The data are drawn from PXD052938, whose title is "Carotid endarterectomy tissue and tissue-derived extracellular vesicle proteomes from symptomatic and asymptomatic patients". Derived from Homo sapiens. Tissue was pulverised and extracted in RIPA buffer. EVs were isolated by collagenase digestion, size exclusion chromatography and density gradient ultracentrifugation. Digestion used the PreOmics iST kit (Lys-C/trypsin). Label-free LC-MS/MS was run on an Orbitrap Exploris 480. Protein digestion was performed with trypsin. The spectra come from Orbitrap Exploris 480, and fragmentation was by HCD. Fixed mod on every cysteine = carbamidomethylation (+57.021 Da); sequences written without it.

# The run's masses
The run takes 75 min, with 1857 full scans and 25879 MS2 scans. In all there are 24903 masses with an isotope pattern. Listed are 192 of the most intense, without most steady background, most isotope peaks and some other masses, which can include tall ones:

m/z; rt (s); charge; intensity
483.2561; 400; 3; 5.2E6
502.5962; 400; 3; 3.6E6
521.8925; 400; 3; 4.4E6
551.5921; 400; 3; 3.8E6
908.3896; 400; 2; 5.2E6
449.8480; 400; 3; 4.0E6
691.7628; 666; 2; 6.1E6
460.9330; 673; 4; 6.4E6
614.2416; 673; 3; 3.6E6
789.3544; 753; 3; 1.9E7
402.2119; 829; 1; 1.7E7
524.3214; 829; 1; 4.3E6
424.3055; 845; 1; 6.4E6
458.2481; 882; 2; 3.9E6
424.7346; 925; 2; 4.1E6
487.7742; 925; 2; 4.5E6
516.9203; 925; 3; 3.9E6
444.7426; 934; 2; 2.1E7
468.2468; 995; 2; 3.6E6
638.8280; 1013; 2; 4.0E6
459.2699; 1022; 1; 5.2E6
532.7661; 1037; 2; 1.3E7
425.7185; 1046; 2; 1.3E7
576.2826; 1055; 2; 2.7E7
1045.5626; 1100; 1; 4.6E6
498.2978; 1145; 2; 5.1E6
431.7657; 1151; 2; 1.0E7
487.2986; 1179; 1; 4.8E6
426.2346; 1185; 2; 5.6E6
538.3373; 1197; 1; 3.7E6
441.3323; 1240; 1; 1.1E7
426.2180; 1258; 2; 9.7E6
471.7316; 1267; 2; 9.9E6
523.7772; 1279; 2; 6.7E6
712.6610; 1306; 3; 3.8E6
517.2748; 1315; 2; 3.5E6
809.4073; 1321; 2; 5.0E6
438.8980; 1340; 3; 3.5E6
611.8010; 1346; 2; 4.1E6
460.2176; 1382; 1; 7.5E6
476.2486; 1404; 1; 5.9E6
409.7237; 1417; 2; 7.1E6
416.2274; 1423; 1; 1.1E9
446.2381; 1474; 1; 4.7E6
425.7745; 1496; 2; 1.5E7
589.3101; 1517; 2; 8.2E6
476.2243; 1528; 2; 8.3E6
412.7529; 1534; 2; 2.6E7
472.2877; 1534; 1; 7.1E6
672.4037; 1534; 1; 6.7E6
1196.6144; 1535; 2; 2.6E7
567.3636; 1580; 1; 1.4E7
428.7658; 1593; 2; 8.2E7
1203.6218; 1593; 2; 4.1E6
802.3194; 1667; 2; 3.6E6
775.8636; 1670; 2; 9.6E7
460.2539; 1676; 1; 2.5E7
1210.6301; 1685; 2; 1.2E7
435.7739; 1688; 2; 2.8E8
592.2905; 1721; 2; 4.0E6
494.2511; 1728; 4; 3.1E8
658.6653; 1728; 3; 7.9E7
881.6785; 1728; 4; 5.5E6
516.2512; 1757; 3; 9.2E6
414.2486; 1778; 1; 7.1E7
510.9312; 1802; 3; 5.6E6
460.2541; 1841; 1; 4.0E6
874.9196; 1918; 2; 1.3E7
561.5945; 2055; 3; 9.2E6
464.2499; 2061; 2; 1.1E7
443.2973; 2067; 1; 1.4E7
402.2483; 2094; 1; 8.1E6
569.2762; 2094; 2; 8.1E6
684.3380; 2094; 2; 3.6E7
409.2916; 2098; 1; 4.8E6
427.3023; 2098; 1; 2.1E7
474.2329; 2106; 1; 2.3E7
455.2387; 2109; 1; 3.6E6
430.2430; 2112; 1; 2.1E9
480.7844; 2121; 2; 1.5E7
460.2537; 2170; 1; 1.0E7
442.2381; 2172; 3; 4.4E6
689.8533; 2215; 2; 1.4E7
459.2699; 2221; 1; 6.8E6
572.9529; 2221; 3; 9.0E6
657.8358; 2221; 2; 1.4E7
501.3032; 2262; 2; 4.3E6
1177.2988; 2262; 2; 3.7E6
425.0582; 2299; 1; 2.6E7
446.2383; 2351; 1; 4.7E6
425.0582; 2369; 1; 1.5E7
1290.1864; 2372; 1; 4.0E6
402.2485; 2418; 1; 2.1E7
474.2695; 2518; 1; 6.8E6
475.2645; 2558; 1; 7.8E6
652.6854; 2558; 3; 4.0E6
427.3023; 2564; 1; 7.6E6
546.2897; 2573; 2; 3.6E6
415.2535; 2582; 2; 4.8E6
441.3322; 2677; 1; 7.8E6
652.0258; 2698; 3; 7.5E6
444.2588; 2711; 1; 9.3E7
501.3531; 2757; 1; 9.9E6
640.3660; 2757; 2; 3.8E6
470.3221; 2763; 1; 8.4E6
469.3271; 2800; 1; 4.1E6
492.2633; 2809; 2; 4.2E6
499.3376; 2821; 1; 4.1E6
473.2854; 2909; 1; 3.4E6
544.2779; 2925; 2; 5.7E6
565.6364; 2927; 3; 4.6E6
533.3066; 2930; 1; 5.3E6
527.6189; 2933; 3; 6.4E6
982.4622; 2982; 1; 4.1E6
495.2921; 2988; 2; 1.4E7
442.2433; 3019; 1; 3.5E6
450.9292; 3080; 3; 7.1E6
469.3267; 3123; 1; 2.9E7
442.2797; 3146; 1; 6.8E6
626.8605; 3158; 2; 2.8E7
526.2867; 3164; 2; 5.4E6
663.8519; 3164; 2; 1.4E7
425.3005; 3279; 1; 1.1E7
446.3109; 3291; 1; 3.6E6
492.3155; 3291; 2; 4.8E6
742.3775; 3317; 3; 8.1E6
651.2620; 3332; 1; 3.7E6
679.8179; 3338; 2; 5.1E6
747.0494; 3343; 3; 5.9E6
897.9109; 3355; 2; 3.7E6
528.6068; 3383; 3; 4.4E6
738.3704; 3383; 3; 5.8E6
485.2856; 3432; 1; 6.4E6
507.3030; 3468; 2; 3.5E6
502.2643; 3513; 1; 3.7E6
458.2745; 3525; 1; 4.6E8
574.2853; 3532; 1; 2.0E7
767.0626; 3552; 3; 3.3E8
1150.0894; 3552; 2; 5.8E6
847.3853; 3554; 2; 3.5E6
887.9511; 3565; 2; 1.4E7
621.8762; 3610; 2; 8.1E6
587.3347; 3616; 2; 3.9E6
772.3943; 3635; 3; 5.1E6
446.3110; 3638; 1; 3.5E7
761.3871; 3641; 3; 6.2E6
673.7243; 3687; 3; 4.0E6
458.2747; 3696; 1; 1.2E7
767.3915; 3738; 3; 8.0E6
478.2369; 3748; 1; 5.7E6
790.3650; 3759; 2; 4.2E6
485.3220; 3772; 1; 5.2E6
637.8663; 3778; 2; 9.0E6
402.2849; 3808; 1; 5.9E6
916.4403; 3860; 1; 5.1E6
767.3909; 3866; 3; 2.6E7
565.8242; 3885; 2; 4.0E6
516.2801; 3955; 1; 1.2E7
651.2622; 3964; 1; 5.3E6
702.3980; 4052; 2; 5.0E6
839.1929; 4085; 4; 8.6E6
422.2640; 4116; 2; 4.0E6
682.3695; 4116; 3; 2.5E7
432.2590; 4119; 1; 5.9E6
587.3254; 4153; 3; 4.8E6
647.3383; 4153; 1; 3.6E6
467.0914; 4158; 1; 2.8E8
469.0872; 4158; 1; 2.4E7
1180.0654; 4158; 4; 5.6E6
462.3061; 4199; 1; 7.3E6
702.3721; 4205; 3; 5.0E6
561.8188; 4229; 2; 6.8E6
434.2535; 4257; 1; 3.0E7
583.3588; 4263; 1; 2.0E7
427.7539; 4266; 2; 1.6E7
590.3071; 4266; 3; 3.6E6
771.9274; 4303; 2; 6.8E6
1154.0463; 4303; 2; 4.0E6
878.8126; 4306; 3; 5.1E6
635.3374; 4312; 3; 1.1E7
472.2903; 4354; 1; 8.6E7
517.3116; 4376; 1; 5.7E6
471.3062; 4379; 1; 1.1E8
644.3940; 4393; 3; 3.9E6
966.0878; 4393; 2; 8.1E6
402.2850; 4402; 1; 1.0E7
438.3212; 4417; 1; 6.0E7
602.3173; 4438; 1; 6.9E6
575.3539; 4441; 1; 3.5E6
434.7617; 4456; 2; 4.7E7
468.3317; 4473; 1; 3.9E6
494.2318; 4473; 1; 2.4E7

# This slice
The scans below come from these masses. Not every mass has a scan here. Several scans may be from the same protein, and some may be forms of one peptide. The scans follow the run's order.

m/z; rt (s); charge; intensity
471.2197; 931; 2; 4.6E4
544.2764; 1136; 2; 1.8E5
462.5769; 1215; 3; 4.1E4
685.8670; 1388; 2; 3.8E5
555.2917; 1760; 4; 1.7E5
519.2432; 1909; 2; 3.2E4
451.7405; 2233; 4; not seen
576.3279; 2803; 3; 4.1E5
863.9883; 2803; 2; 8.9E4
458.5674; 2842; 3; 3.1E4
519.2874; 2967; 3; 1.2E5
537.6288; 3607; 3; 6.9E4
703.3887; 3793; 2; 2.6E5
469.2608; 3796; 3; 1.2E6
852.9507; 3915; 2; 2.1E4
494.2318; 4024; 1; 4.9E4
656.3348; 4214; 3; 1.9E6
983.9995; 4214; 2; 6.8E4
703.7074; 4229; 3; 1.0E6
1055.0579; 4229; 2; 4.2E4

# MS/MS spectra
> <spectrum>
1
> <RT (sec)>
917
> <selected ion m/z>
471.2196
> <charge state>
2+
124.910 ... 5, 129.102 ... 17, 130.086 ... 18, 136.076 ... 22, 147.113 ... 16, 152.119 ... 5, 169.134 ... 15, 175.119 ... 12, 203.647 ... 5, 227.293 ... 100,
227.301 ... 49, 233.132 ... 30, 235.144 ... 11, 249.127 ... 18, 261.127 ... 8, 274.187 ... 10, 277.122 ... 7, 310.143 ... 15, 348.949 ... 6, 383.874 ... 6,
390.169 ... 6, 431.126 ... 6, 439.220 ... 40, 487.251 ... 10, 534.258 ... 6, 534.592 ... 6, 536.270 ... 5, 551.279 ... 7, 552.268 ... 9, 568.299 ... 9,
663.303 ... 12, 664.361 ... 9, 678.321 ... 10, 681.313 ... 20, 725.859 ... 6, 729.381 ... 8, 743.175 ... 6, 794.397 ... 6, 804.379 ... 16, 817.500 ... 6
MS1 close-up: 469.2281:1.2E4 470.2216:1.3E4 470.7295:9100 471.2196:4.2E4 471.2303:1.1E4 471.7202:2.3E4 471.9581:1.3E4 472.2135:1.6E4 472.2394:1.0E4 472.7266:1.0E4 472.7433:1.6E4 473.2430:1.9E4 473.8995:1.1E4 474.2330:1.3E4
Peak annotations: 147.113 y1 +K, 310.143 y2 +M(diox), 552.268 y4 +EI, 681.313 y5 +E, 794.397 y6 +L, 261.127 b2 +M(ox)L, 390.169 b3 +E, 129.102 y1-H2O, 130.086 y1-NH3, 534.258 y4-H2O, 663.303 y5-H2O, 568.299 b5-CH4SO, 233.132 a2, 439.220 precursor-CH4SO++
Possible identities:
1) M(ox)LEEIM(diox)K | very likely, 90%
From: Fibrinogen gamma chain (FGG, P02679)

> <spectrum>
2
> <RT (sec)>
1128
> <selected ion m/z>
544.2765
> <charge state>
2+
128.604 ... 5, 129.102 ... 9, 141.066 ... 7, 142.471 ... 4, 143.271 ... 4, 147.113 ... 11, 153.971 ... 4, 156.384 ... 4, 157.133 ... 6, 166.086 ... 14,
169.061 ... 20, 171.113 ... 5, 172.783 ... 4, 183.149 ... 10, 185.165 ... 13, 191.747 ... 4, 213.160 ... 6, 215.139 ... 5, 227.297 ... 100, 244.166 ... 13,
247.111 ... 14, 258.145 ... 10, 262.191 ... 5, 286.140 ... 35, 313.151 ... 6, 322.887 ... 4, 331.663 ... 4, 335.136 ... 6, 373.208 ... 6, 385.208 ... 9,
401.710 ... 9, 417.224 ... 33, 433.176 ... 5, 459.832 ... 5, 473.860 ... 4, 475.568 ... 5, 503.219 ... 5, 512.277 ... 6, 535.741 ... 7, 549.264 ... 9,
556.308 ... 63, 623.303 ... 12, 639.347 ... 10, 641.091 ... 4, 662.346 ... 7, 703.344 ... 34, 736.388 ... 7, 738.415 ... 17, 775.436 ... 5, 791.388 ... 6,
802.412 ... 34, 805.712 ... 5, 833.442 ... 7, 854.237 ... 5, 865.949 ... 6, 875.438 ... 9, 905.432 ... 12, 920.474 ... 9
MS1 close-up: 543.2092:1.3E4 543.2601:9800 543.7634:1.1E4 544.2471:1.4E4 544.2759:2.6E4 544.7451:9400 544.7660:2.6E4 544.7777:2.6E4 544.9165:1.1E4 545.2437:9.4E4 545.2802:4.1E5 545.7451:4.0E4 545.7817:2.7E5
Peak annotations: 147.113 y1 +K, 244.166 y2 +P, 556.308 y5 +PTN, 703.344 y6 +M(ox), 802.412 y7 +V, 401.710 y7++, 286.140 b3 +DGI, 385.208 b4 +V, 129.102 y1-H2O, 639.347 y6-CH4SO, 738.415 y7-CH4SO, 258.145 a3, 512.277 precursor-CH4SO++, 313.151 PTN internal
Possible identities:
1) DGIVM(ox)PTNPK | near certain, 99%
From: Junctional adhesion molecule A (F11R, Q9Y624)

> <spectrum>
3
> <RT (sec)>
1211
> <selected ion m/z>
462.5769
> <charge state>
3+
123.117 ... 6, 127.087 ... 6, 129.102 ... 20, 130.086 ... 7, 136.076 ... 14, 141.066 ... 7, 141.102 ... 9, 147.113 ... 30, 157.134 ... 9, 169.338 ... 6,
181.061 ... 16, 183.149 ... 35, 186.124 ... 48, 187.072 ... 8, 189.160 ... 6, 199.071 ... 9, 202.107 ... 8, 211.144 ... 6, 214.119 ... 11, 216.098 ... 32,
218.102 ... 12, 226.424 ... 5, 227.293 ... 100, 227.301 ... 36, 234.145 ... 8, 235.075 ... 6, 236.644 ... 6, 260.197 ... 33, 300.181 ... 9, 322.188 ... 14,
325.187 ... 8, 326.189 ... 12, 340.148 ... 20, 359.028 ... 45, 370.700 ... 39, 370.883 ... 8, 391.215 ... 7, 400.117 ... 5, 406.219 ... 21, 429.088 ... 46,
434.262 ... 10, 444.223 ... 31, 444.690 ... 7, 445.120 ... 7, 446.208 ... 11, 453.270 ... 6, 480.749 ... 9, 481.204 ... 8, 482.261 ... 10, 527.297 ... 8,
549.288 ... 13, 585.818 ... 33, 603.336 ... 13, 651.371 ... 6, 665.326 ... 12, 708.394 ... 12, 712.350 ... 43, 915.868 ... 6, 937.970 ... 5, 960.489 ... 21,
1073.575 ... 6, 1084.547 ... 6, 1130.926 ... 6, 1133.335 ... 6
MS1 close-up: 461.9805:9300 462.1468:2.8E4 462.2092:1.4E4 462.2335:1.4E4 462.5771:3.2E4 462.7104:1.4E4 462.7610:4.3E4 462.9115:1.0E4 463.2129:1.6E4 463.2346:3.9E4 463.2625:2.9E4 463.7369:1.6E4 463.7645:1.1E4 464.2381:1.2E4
Peak annotations: 147.113 y1 +K, 482.261 y4 +YAT, 960.489 y8, 480.749 y8++, 1073.575 y9 +I, 585.818 y10++ +P, 216.098 b2 +SQ, 129.102 y1-H2O, 130.086 y1-NH3, 199.071 b2-NH3, 444.223 b8-NH3++, 136.076 imm. Y
Possible identities:
1) SQPINLNHYATK | very likely, 90%
From: Ninjurin-2 (NINJ2, Q9NZG7)

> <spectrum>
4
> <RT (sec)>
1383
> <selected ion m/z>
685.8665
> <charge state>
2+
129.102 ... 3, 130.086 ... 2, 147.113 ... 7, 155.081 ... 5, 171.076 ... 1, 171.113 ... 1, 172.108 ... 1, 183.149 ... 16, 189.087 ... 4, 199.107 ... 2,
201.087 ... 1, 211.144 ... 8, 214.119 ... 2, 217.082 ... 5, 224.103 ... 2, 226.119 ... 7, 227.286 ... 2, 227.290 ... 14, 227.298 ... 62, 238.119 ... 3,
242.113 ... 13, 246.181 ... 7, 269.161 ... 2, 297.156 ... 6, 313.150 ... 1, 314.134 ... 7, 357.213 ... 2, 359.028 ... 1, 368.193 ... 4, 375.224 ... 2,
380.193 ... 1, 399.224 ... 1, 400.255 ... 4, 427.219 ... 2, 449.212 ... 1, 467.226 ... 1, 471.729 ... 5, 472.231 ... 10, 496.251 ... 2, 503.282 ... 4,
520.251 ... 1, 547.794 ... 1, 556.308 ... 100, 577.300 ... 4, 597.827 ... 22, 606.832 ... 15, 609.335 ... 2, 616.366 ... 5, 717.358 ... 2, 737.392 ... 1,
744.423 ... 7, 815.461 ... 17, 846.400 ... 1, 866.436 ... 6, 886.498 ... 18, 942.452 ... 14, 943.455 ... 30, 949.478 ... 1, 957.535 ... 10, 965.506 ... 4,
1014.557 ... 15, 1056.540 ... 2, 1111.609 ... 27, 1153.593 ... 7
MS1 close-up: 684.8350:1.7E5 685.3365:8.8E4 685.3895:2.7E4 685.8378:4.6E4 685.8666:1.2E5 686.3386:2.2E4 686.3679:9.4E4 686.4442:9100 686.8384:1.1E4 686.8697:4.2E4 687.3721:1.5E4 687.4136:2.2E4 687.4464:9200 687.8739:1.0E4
Peak annotations: 147.113 y1 +K, 246.181 y2 +V, 375.224 y3 +E, 503.282 y4 +Q, 616.366 y5 +I, 744.423 y6 +Q, 815.461 y7 +A, 886.498 y8 +A, 957.535 y9 +A, 1014.557 y10 +G, 1111.609 y11 +P, 556.308 y11++, 606.832 y12++ +T, 129.102 y1-H2O, 130.086 y1-NH3, 357.213 y3-H2O, 547.794 y11-NH3++, 597.827 y12-H2O++, 242.113 b3-H2O, 467.226 b6-H2O, 155.081 PG internal, 171.076 ST-H2O internal, 171.113 TP-CO internal, 189.087 ST internal, 199.107 TP internal, 214.119 AAA internal, 226.119 PGA internal, 297.156 PGAA internal, 368.193 PGAAA internal, 496.251 PGAAAQ internal
Possible identities:
1) ASTPGAAAQIQEVK | near certain, 99%
From: Band 3 anion transport protein (SLC4A1, P02730)
Probably mixed in: SEPIPESNDGPVK/2 at m/z 684.84, with 217.082 b2, 314.134 b3, 400.255 y4, 427.219 b4, 942.452 y9

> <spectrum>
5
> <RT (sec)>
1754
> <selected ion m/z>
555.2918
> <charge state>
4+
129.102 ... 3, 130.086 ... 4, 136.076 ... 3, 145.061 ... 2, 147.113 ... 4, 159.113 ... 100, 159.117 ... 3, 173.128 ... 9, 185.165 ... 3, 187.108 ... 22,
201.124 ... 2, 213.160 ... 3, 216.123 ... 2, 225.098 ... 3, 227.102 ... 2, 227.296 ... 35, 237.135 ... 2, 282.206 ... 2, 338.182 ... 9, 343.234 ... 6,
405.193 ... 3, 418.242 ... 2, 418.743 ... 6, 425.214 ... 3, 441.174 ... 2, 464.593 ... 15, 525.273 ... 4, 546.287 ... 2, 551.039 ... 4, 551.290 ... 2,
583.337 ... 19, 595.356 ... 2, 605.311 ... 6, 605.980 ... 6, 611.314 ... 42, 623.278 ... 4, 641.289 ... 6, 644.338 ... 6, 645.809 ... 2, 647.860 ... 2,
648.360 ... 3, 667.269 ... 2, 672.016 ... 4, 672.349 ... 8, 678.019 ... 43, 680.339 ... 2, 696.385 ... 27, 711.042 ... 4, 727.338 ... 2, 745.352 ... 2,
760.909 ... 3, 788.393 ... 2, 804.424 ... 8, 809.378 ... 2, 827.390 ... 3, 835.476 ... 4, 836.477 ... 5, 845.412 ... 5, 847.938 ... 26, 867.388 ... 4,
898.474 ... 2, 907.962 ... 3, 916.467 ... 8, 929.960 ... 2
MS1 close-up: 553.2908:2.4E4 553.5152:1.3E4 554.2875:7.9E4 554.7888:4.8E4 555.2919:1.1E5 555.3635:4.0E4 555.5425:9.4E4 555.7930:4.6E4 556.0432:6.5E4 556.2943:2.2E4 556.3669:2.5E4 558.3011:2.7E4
Peak annotations: 147.113 y1 +K, 343.234 y3 +PV, 583.337 y10++, 647.860 y11++ +E, 696.385 y12++ +P, 464.593 y12+++, 760.909 y13++ +E, 804.424 y14++ +S, 847.938 y15++ +S, 916.467 y16++ +H, 644.338 y17+++ +V, 678.019 y18+++ +T, 711.042 y19+++ +V, 187.108 b2 +SV, 611.314 b6, 827.390 b8 +SE, 129.102 y1-H2O, 130.086 y1-NH3, 907.962 y16-NH3++, 680.339 b7-H2O, 809.378 b8-H2O, 405.193 b8-H2O++, 159.113 a2, 551.039 precursor-NH3++++, 173.128 VT-CO internal, 201.124 VT internal, 225.098 HS internal, 227.102 EP internal, 237.135 VH internal, 338.182 TVH internal, 425.214 TVHS internal, 441.174 HSSE internal, 595.356 PEVRI internal, 551.290 precursor-NH3++++ isotope, 648.360 y11++ isotope
Possible identities:
1) SVTVHSSEPEVRIPENNPVK | near certain, 99%
From: Junctional adhesion molecule A (F11R, Q9Y624)

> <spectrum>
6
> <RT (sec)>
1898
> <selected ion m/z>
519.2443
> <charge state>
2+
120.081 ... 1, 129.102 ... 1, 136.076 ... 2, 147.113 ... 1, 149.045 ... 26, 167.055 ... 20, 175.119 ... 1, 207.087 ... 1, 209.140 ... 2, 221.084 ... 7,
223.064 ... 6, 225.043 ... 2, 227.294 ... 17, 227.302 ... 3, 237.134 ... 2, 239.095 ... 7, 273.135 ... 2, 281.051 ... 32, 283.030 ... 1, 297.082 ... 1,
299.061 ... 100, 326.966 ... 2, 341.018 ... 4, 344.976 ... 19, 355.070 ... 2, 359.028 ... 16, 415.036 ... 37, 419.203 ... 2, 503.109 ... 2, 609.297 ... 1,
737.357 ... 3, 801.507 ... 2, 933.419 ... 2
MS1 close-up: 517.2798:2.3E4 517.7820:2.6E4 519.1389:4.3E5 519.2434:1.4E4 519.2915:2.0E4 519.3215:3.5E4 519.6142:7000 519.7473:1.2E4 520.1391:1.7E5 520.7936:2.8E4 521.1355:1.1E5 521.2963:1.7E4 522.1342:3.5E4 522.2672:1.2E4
Peak annotations: 175.119 y1 +R, 609.297 y5, 737.357 y6 +Q, 273.135 a2, 136.076 imm. Y
Possible identities:
1) NWQDYGVR | very likely, 90%
From: Marginal zone B- and B1-cell-specific protein (MZB1, Q8WU39)

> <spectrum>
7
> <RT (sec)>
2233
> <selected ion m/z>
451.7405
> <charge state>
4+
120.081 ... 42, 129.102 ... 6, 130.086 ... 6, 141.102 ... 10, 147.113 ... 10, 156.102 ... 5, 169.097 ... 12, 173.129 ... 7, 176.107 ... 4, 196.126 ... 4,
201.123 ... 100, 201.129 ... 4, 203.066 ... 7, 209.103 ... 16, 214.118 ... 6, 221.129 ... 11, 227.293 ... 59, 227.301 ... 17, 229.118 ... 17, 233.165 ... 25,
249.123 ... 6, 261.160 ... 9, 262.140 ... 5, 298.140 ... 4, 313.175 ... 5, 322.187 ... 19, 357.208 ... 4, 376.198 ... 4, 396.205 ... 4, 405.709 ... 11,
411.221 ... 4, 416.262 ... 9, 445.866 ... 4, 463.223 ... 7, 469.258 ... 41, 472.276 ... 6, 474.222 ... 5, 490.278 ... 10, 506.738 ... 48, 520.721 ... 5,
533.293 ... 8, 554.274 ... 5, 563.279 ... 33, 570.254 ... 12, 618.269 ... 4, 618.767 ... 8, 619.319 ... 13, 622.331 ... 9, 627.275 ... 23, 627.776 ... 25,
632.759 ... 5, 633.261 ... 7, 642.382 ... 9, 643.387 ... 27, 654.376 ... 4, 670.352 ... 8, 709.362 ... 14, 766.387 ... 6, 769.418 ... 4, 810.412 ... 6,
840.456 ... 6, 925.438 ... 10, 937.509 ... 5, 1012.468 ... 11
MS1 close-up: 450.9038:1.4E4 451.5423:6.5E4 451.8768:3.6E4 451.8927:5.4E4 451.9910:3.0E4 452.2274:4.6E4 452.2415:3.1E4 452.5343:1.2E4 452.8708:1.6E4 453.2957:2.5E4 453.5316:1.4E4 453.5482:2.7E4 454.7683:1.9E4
Peak annotations: 147.113 y1 +K, 262.140 y2 +D, 533.293 y5 +ASL, 670.352 y6 +H, 769.418 y7 +V, 840.456 y8 +A, 937.509 y9 +P, 469.258 y9++, 313.175 y9+++, 209.103 b2 +AH, 322.187 b3 +L, 490.278 b5 +PA, 619.319 b6 +E, 766.387 b7 +F, 129.102 y1-H2O, 130.086 y1-NH3, 298.140 PAE internal, 411.221 LPAE internal, 120.081 imm. F
Possible identities:
1) AHLPAEFTPAVHASLDK | near certain, 99%
From: Hemoglobin subunit alpha (HBA1, P69905) (or a close relative)

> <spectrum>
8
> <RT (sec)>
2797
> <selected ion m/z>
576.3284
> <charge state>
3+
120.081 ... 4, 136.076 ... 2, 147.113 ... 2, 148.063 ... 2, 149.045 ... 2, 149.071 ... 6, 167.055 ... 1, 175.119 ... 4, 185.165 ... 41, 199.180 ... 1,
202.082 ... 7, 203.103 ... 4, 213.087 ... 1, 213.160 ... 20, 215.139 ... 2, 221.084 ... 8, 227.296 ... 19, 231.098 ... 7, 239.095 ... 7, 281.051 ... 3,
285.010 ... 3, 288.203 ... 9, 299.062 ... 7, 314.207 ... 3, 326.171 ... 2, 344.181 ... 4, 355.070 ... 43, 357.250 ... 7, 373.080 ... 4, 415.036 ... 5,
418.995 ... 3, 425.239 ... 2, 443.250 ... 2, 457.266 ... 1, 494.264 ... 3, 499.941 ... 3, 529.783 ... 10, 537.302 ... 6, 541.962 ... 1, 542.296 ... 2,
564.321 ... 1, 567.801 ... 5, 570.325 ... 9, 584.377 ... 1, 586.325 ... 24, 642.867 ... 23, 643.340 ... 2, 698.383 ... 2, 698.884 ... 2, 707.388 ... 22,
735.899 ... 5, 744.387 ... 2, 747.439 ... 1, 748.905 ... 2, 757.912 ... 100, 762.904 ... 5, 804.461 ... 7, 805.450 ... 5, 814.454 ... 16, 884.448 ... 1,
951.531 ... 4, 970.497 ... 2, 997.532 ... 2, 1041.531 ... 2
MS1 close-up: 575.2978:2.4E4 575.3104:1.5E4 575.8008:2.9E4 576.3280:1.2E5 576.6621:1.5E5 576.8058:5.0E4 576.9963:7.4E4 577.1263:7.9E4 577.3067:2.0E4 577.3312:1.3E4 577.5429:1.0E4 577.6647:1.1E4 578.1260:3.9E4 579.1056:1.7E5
Peak annotations: 175.119 y1 +R, 288.203 y2 +L, 643.340 y5 +PEE, 744.387 y6 +T, 494.264 y8++ +SR, 529.783 y9++ +A, 586.325 y10++ +I, 642.867 y11++ +I, 707.388 y12++ +E, 757.912 y13++ +T, 814.454 y14++ +L, 213.160 b2 +VL, 314.207 b3 +T, 443.250 b4 +E, 970.497 y8-NH3, 1041.531 y9-NH3, 698.383 y12-H2O++, 748.905 y13-H2O++, 805.450 y14-H2O++, 425.239 b4-H2O, 185.165 a2, 570.325 precursor-H2O+++, 203.103 TE-CO internal, 213.087 TE-H2O internal, 215.139 LT internal, 231.098 TE internal, 326.171 LTE-H2O internal, 344.181 LTE internal, 457.266 LTEI internal, 698.884 y12-H2O++ isotope
Possible identities:
1) VLTEIIASRTPEELR | near certain, 99%
From: Annexin A5 (ANXA5, P08758)

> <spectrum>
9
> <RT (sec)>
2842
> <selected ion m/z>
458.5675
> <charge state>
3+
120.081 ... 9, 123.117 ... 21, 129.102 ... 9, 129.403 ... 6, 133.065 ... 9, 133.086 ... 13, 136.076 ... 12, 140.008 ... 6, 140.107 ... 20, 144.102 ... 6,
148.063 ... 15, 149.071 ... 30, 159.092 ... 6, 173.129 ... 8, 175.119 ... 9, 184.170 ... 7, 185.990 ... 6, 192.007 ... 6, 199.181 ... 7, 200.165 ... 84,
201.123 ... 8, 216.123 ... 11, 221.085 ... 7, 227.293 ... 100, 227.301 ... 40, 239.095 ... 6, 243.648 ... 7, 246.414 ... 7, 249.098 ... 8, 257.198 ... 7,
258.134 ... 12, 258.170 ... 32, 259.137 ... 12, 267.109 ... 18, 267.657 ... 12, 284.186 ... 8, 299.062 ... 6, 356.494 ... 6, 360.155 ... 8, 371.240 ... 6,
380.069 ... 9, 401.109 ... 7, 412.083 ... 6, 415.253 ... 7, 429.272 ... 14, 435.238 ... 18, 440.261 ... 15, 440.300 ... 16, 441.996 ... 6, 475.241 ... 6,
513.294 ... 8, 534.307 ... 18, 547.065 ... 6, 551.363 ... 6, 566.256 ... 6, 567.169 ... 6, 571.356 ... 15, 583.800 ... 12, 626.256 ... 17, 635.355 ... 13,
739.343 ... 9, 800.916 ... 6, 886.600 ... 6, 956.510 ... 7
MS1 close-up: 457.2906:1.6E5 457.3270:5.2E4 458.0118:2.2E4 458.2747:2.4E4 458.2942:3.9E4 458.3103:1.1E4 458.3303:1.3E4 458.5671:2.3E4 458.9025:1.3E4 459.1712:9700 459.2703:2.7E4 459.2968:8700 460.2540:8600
Peak annotations: 175.119 y1 +R, 435.238 y3 +M(ox)I, 534.307 y4 +V, 267.657 y4++, 635.355 y5 +T, 267.109 b2 +EH, 626.256 b5 +PFD, 739.343 b6 +I, 371.240 y3-CH4SO, 571.356 y5-CH4SO, 249.098 b2-H2O, 120.081 imm. F
Possible identities:
1) EHPFDITVM(ox)IR | near certain, 99%
From: Protein GPR108 (GPR108, Q9NPR9)

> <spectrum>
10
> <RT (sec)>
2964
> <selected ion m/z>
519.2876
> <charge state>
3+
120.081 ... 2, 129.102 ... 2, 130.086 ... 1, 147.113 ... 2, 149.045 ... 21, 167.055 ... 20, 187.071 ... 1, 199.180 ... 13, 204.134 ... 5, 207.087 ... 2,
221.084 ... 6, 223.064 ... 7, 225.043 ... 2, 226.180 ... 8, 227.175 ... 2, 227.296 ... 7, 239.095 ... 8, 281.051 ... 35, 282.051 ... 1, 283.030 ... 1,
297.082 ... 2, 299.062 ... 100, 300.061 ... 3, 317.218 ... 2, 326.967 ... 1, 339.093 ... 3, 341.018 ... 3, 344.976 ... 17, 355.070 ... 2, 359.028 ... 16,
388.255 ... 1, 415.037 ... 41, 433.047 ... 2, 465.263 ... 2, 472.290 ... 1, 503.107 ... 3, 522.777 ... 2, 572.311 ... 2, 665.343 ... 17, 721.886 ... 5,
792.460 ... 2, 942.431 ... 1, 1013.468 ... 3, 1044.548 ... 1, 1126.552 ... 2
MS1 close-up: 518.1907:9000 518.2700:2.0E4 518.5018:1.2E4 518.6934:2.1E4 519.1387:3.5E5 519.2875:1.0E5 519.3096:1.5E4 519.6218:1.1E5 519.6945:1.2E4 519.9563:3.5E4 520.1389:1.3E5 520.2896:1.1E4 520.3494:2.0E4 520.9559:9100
Peak annotations: 147.113 y1 +K, 204.134 y2 +G, 317.218 y3 +L, 388.255 y4 +A, 792.460 y7 +YQL, 465.263 y8++ +H, 1044.548 y9 +D, 522.777 y9++, 572.311 y10++ +V, 665.343 y12++ +GE, 721.886 y13++ +L, 227.175 b2 +LL, 129.102 y1-H2O, 130.086 y1-NH3, 199.180 a2
Possible identities:
1) LLGEVDHYQLALGK | very likely, 90%
From: Ficolin-3 (FCN3, O75636)

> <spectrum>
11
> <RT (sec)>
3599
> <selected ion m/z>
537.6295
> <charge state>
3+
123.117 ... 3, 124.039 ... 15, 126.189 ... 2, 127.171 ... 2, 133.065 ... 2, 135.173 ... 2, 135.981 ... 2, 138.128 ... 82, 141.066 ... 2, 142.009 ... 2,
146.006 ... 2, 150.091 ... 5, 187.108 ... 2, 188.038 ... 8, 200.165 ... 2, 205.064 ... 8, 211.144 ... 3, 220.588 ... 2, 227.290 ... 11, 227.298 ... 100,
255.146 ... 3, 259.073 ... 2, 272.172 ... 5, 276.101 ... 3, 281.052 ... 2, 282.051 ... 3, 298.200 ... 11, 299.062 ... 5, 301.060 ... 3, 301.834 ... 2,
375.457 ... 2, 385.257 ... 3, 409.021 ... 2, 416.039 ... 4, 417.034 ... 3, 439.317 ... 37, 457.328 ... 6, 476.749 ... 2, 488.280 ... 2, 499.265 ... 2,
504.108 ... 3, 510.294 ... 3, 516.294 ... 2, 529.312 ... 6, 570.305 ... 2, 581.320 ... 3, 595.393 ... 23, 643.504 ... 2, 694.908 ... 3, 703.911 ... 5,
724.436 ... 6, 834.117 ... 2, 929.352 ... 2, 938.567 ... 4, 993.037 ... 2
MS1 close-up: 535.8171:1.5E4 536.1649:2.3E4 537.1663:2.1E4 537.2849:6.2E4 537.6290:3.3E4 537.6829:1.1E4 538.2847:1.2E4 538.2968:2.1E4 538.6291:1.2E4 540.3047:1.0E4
Peak annotations: 272.172 y2 +PR, 385.257 y3 +I, 595.393 y5 +PL, 298.200 y5++, 724.436 y6 +E, 938.567 y8 +TL, 703.911 y12++, 205.064 b2 +GM(ox), 276.101 b3 +A, 255.146 y2-NH3, 529.312 y9-H2O++, 694.908 y12-H2O++, 141.066 b2-CH4SO, 516.294 precursor-CH4SO+++
Possible identities:
1) GM(ox)AFLHTLEPLIPR | near certain, 99%
From: Scaffold protein ILK (ILK, Q13418)

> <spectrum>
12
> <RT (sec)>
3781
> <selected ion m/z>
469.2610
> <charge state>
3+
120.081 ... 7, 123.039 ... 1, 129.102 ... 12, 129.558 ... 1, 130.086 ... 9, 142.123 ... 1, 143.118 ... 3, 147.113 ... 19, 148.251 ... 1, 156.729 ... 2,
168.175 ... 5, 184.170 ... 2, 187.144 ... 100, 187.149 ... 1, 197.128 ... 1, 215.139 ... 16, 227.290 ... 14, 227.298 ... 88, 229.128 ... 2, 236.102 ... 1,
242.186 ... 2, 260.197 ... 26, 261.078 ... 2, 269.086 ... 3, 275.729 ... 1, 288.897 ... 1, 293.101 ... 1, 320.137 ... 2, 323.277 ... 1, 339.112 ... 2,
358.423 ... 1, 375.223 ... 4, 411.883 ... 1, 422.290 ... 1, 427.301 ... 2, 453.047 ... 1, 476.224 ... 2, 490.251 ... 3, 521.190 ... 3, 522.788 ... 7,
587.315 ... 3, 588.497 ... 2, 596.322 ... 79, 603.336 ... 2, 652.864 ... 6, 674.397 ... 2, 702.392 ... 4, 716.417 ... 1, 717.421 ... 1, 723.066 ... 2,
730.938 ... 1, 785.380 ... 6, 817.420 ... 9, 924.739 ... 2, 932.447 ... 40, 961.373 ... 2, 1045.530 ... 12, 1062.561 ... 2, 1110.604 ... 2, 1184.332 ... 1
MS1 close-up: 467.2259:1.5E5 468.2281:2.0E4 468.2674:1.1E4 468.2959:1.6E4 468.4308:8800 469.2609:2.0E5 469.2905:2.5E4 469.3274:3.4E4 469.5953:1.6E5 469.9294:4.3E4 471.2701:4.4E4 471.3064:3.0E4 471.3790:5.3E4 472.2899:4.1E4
Peak annotations: 147.113 y1 +K, 260.197 y2 +L, 375.223 y3 +D, 490.251 y4 +D, 603.336 y5 +L, 716.417 y6 +L, 522.788 y9++ +GRD, 596.322 y10++ +F, 652.864 y11++ +L, 215.139 b2 +TL, 129.102 y1-H2O, 130.086 y1-NH3, 242.186 y2-H2O, 587.315 y10-H2O++, 197.128 b2-H2O, 187.144 a2, 476.224 FGRD internal, 120.081 imm. F
Possible identities:
1) TLFGRDLLDDLK | near certain, 99%
From: Annexin A5 (ANXA5, P08758)

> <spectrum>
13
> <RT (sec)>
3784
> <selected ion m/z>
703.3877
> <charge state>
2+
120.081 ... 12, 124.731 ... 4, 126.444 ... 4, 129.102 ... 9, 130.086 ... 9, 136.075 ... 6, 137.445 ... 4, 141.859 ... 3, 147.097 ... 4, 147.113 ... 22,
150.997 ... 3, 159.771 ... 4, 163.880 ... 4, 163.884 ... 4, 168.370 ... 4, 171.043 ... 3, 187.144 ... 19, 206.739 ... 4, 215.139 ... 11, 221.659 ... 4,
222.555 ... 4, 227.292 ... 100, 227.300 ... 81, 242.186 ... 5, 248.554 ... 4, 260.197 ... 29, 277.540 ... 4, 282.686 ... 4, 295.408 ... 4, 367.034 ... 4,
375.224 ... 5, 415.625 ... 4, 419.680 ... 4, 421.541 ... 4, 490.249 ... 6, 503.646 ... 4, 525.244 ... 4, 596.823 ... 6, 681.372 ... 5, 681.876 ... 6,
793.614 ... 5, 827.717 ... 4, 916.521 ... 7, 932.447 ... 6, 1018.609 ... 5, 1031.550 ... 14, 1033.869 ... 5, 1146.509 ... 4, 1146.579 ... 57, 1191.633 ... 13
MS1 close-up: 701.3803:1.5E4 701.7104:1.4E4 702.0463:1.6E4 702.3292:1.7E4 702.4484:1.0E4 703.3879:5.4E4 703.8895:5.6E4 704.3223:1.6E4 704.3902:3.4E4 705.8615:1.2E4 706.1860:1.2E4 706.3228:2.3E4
Same neutral mass as scan 12, in a different charge state and at about the same time. Recurring here: that scan's b2, y1, y2, y3 and y4.
Peak annotations: 147.113 y1 +K, 260.197 y2 +L, 375.224 y3 +D, 490.249 y4 +D, 1191.633 y10, 215.139 b2 +TL, 916.521 b8, 1031.550 b9 +D, 1146.579 b10 +D, 129.102 y1-H2O, 130.086 y1-NH3, 242.186 y2-H2O, 187.144 a2, 120.081 imm. F
Possible identities:
1) TLFGRDLLDDLK | very likely, 90%
From: Annexin A5 (ANXA5, P08758)

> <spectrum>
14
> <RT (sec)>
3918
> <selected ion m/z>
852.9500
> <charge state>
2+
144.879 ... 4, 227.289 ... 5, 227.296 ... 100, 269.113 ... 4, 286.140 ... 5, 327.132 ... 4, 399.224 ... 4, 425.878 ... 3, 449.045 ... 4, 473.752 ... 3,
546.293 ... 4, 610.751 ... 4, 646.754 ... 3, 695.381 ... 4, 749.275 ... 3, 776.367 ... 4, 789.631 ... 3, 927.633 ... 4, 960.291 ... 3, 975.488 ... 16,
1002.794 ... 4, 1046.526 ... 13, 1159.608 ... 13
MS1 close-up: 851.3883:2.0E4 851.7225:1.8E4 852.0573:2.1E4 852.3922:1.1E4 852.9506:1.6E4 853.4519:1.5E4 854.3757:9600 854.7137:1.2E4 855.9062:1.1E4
Peak annotations: 269.113 y2 +SY, 975.488 y9, 1046.526 y10 +A, 1159.608 y11 +I, 286.140 b3 +ADV, 399.224 b4 +L, 546.293 b5 +F
Possible identities:
1) ADVLFIAPREPGAVSY | very likely, 90%
From: Nicastrin (NCSTN, Q92542)

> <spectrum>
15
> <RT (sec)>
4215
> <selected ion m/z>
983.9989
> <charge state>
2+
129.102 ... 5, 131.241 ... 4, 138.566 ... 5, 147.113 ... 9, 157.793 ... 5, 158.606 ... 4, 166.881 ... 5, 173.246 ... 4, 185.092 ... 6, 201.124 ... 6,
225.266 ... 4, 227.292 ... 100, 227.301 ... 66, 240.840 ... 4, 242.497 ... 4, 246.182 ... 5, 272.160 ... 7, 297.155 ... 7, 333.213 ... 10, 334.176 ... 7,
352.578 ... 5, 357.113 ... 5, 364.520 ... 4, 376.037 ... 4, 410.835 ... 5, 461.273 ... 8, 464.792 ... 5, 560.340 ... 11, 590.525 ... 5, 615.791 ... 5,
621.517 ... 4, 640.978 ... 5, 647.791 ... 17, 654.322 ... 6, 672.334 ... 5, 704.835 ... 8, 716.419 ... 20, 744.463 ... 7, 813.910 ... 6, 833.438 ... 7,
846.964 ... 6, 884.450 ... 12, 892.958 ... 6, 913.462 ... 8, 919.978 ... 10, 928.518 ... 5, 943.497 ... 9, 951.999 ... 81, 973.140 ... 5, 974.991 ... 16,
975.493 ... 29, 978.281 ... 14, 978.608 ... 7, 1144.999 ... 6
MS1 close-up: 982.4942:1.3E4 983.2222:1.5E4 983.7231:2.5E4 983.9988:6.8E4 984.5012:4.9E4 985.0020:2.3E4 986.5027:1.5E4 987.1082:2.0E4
Peak annotations: 147.113 y1 +K, 246.182 y2 +V, 333.213 y3 +S, 461.273 y4 +Q, 560.340 y5 +V, 744.463 y7 +AI, 716.419 y13++, 647.791 b12++, 129.102 y1-H2O, 951.999 precursor-CH4SO++, 974.991 precursor-H2O++, 975.493 precursor-NH3++
Possible identities:
1) EM(ox)SGDVRDAFVAIVQSVK | very likely, 90%
From: Annexin A6 (ANXA6, P08133)

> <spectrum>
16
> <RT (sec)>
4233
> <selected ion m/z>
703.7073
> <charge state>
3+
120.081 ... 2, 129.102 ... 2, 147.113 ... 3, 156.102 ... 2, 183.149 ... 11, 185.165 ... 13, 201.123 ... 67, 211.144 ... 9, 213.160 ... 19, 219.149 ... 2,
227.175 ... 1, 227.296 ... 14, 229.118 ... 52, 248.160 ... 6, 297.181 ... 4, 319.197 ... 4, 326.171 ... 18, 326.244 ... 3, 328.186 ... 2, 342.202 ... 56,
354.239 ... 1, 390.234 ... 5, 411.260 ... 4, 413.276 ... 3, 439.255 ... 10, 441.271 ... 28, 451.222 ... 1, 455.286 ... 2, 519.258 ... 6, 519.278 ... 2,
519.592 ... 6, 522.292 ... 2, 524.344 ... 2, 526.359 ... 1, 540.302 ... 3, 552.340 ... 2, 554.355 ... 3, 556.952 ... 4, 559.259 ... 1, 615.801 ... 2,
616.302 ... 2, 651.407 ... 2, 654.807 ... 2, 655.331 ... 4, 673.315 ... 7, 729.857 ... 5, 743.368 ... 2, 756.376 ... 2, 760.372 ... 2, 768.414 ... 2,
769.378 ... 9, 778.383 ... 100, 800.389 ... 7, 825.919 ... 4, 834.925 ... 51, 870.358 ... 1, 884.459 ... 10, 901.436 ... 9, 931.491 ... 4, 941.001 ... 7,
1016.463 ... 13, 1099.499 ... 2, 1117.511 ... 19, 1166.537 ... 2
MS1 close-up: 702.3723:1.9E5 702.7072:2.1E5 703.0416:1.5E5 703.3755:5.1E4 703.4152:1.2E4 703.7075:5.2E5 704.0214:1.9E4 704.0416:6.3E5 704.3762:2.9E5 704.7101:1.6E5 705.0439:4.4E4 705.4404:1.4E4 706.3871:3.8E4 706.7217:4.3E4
Peak annotations: 147.113 y1 +K, 248.160 y2 +T, 319.197 y3 +A, 390.234 y4 +A, 519.278 y5 +E, 743.368 y7 +SH, 800.389 y8 +G, 901.436 y9 +T, 451.222 y9++, 1016.463 y10 +D, 1117.511 y11 +T, 559.259 y11++, 615.801 y12++ +L, 673.315 y13++ +D, 729.857 y14++ +L, 778.383 y15++ +P, 834.925 y16++ +L, 884.459 y17++ +V, 941.001 y18++ +L, 229.118 b2 +DI, 342.202 b3 +L, 441.271 b4 +V, 554.355 b5 +L, 651.407 b6 +P, 129.102 y1-H2O, 1099.499 y11-H2O, 769.378 y15-H2O++, 825.919 y16-H2O++, 201.123 a2, 413.276 a4, 526.359 a5, 183.149 LP-CO internal, 185.165 LV-CO internal, 211.144 LP internal, 213.160 LV internal, 227.175 IL internal, 326.171 PLD internal, 326.244 ILV internal, 439.255 LPLD internal, 540.302 PLDLT internal, 655.331 PLDLTD internal, 616.302 y12++ isotope
Possible identities:
1) DILVLPLDLTDTGSHEAATK | near certain, 99%
From: Dehydrogenase/reductase SDR family member 7 (DHRS7, Q9Y394)

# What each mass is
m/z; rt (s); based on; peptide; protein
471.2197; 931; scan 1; M(ox)LEEIM(diox)K; FGG
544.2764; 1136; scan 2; DGIVM(ox)PTNPK; F11R
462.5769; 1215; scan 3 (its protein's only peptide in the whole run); SQPINLNHYATK; NINJ2 (rests on one peptide)
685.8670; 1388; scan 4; ASTPGAAAQIQEVK; SLC4A1
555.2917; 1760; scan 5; SVTVHSSEPEVRIPENNPVK; F11R
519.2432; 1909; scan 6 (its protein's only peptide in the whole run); NWQDYGVR; MZB1 (rests on one peptide)
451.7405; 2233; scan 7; AHLPAEFTPAVHASLDK; HBA1 (or a close relative)
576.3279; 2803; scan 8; VLTEIIASRTPEELR; ANXA5
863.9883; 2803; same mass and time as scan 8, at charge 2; VLTEIIASRTPEELR; ANXA5
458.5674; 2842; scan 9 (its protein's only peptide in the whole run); EHPFDITVM(ox)IR; GPR108 (rests on one peptide)
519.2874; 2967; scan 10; LLGEVDHYQLALGK; FCN3
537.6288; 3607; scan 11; GM(ox)AFLHTLEPLIPR; ILK
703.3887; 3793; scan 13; TLFGRDLLDDLK; ANXA5
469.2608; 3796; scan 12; TLFGRDLLDDLK; ANXA5
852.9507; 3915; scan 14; ADVLFIAPREPGAVSY; NCSTN
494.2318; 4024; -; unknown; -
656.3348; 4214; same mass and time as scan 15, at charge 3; EM(ox)SGDVRDAFVAIVQSVK; ANXA6
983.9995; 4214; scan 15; EM(ox)SGDVRDAFVAIVQSVK; ANXA6
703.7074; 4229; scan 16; DILVLPLDLTDTGSHEAATK; DHRS7
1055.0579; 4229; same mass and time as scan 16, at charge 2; DILVLPLDLTDTGSHEAATK; DHRS7

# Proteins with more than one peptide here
- Scans 2 and 5: 2 peptides of Junctional adhesion molecule A (F11R, Q9Y624). These scans cover residues 28-47 and 169-178 of its 299 residues.
- Scans 8, 12 and 13: 2 peptides of Annexin A5 (ANXA5, P08758). These scans cover residues 59-70 and 109-123 of its 320 residues.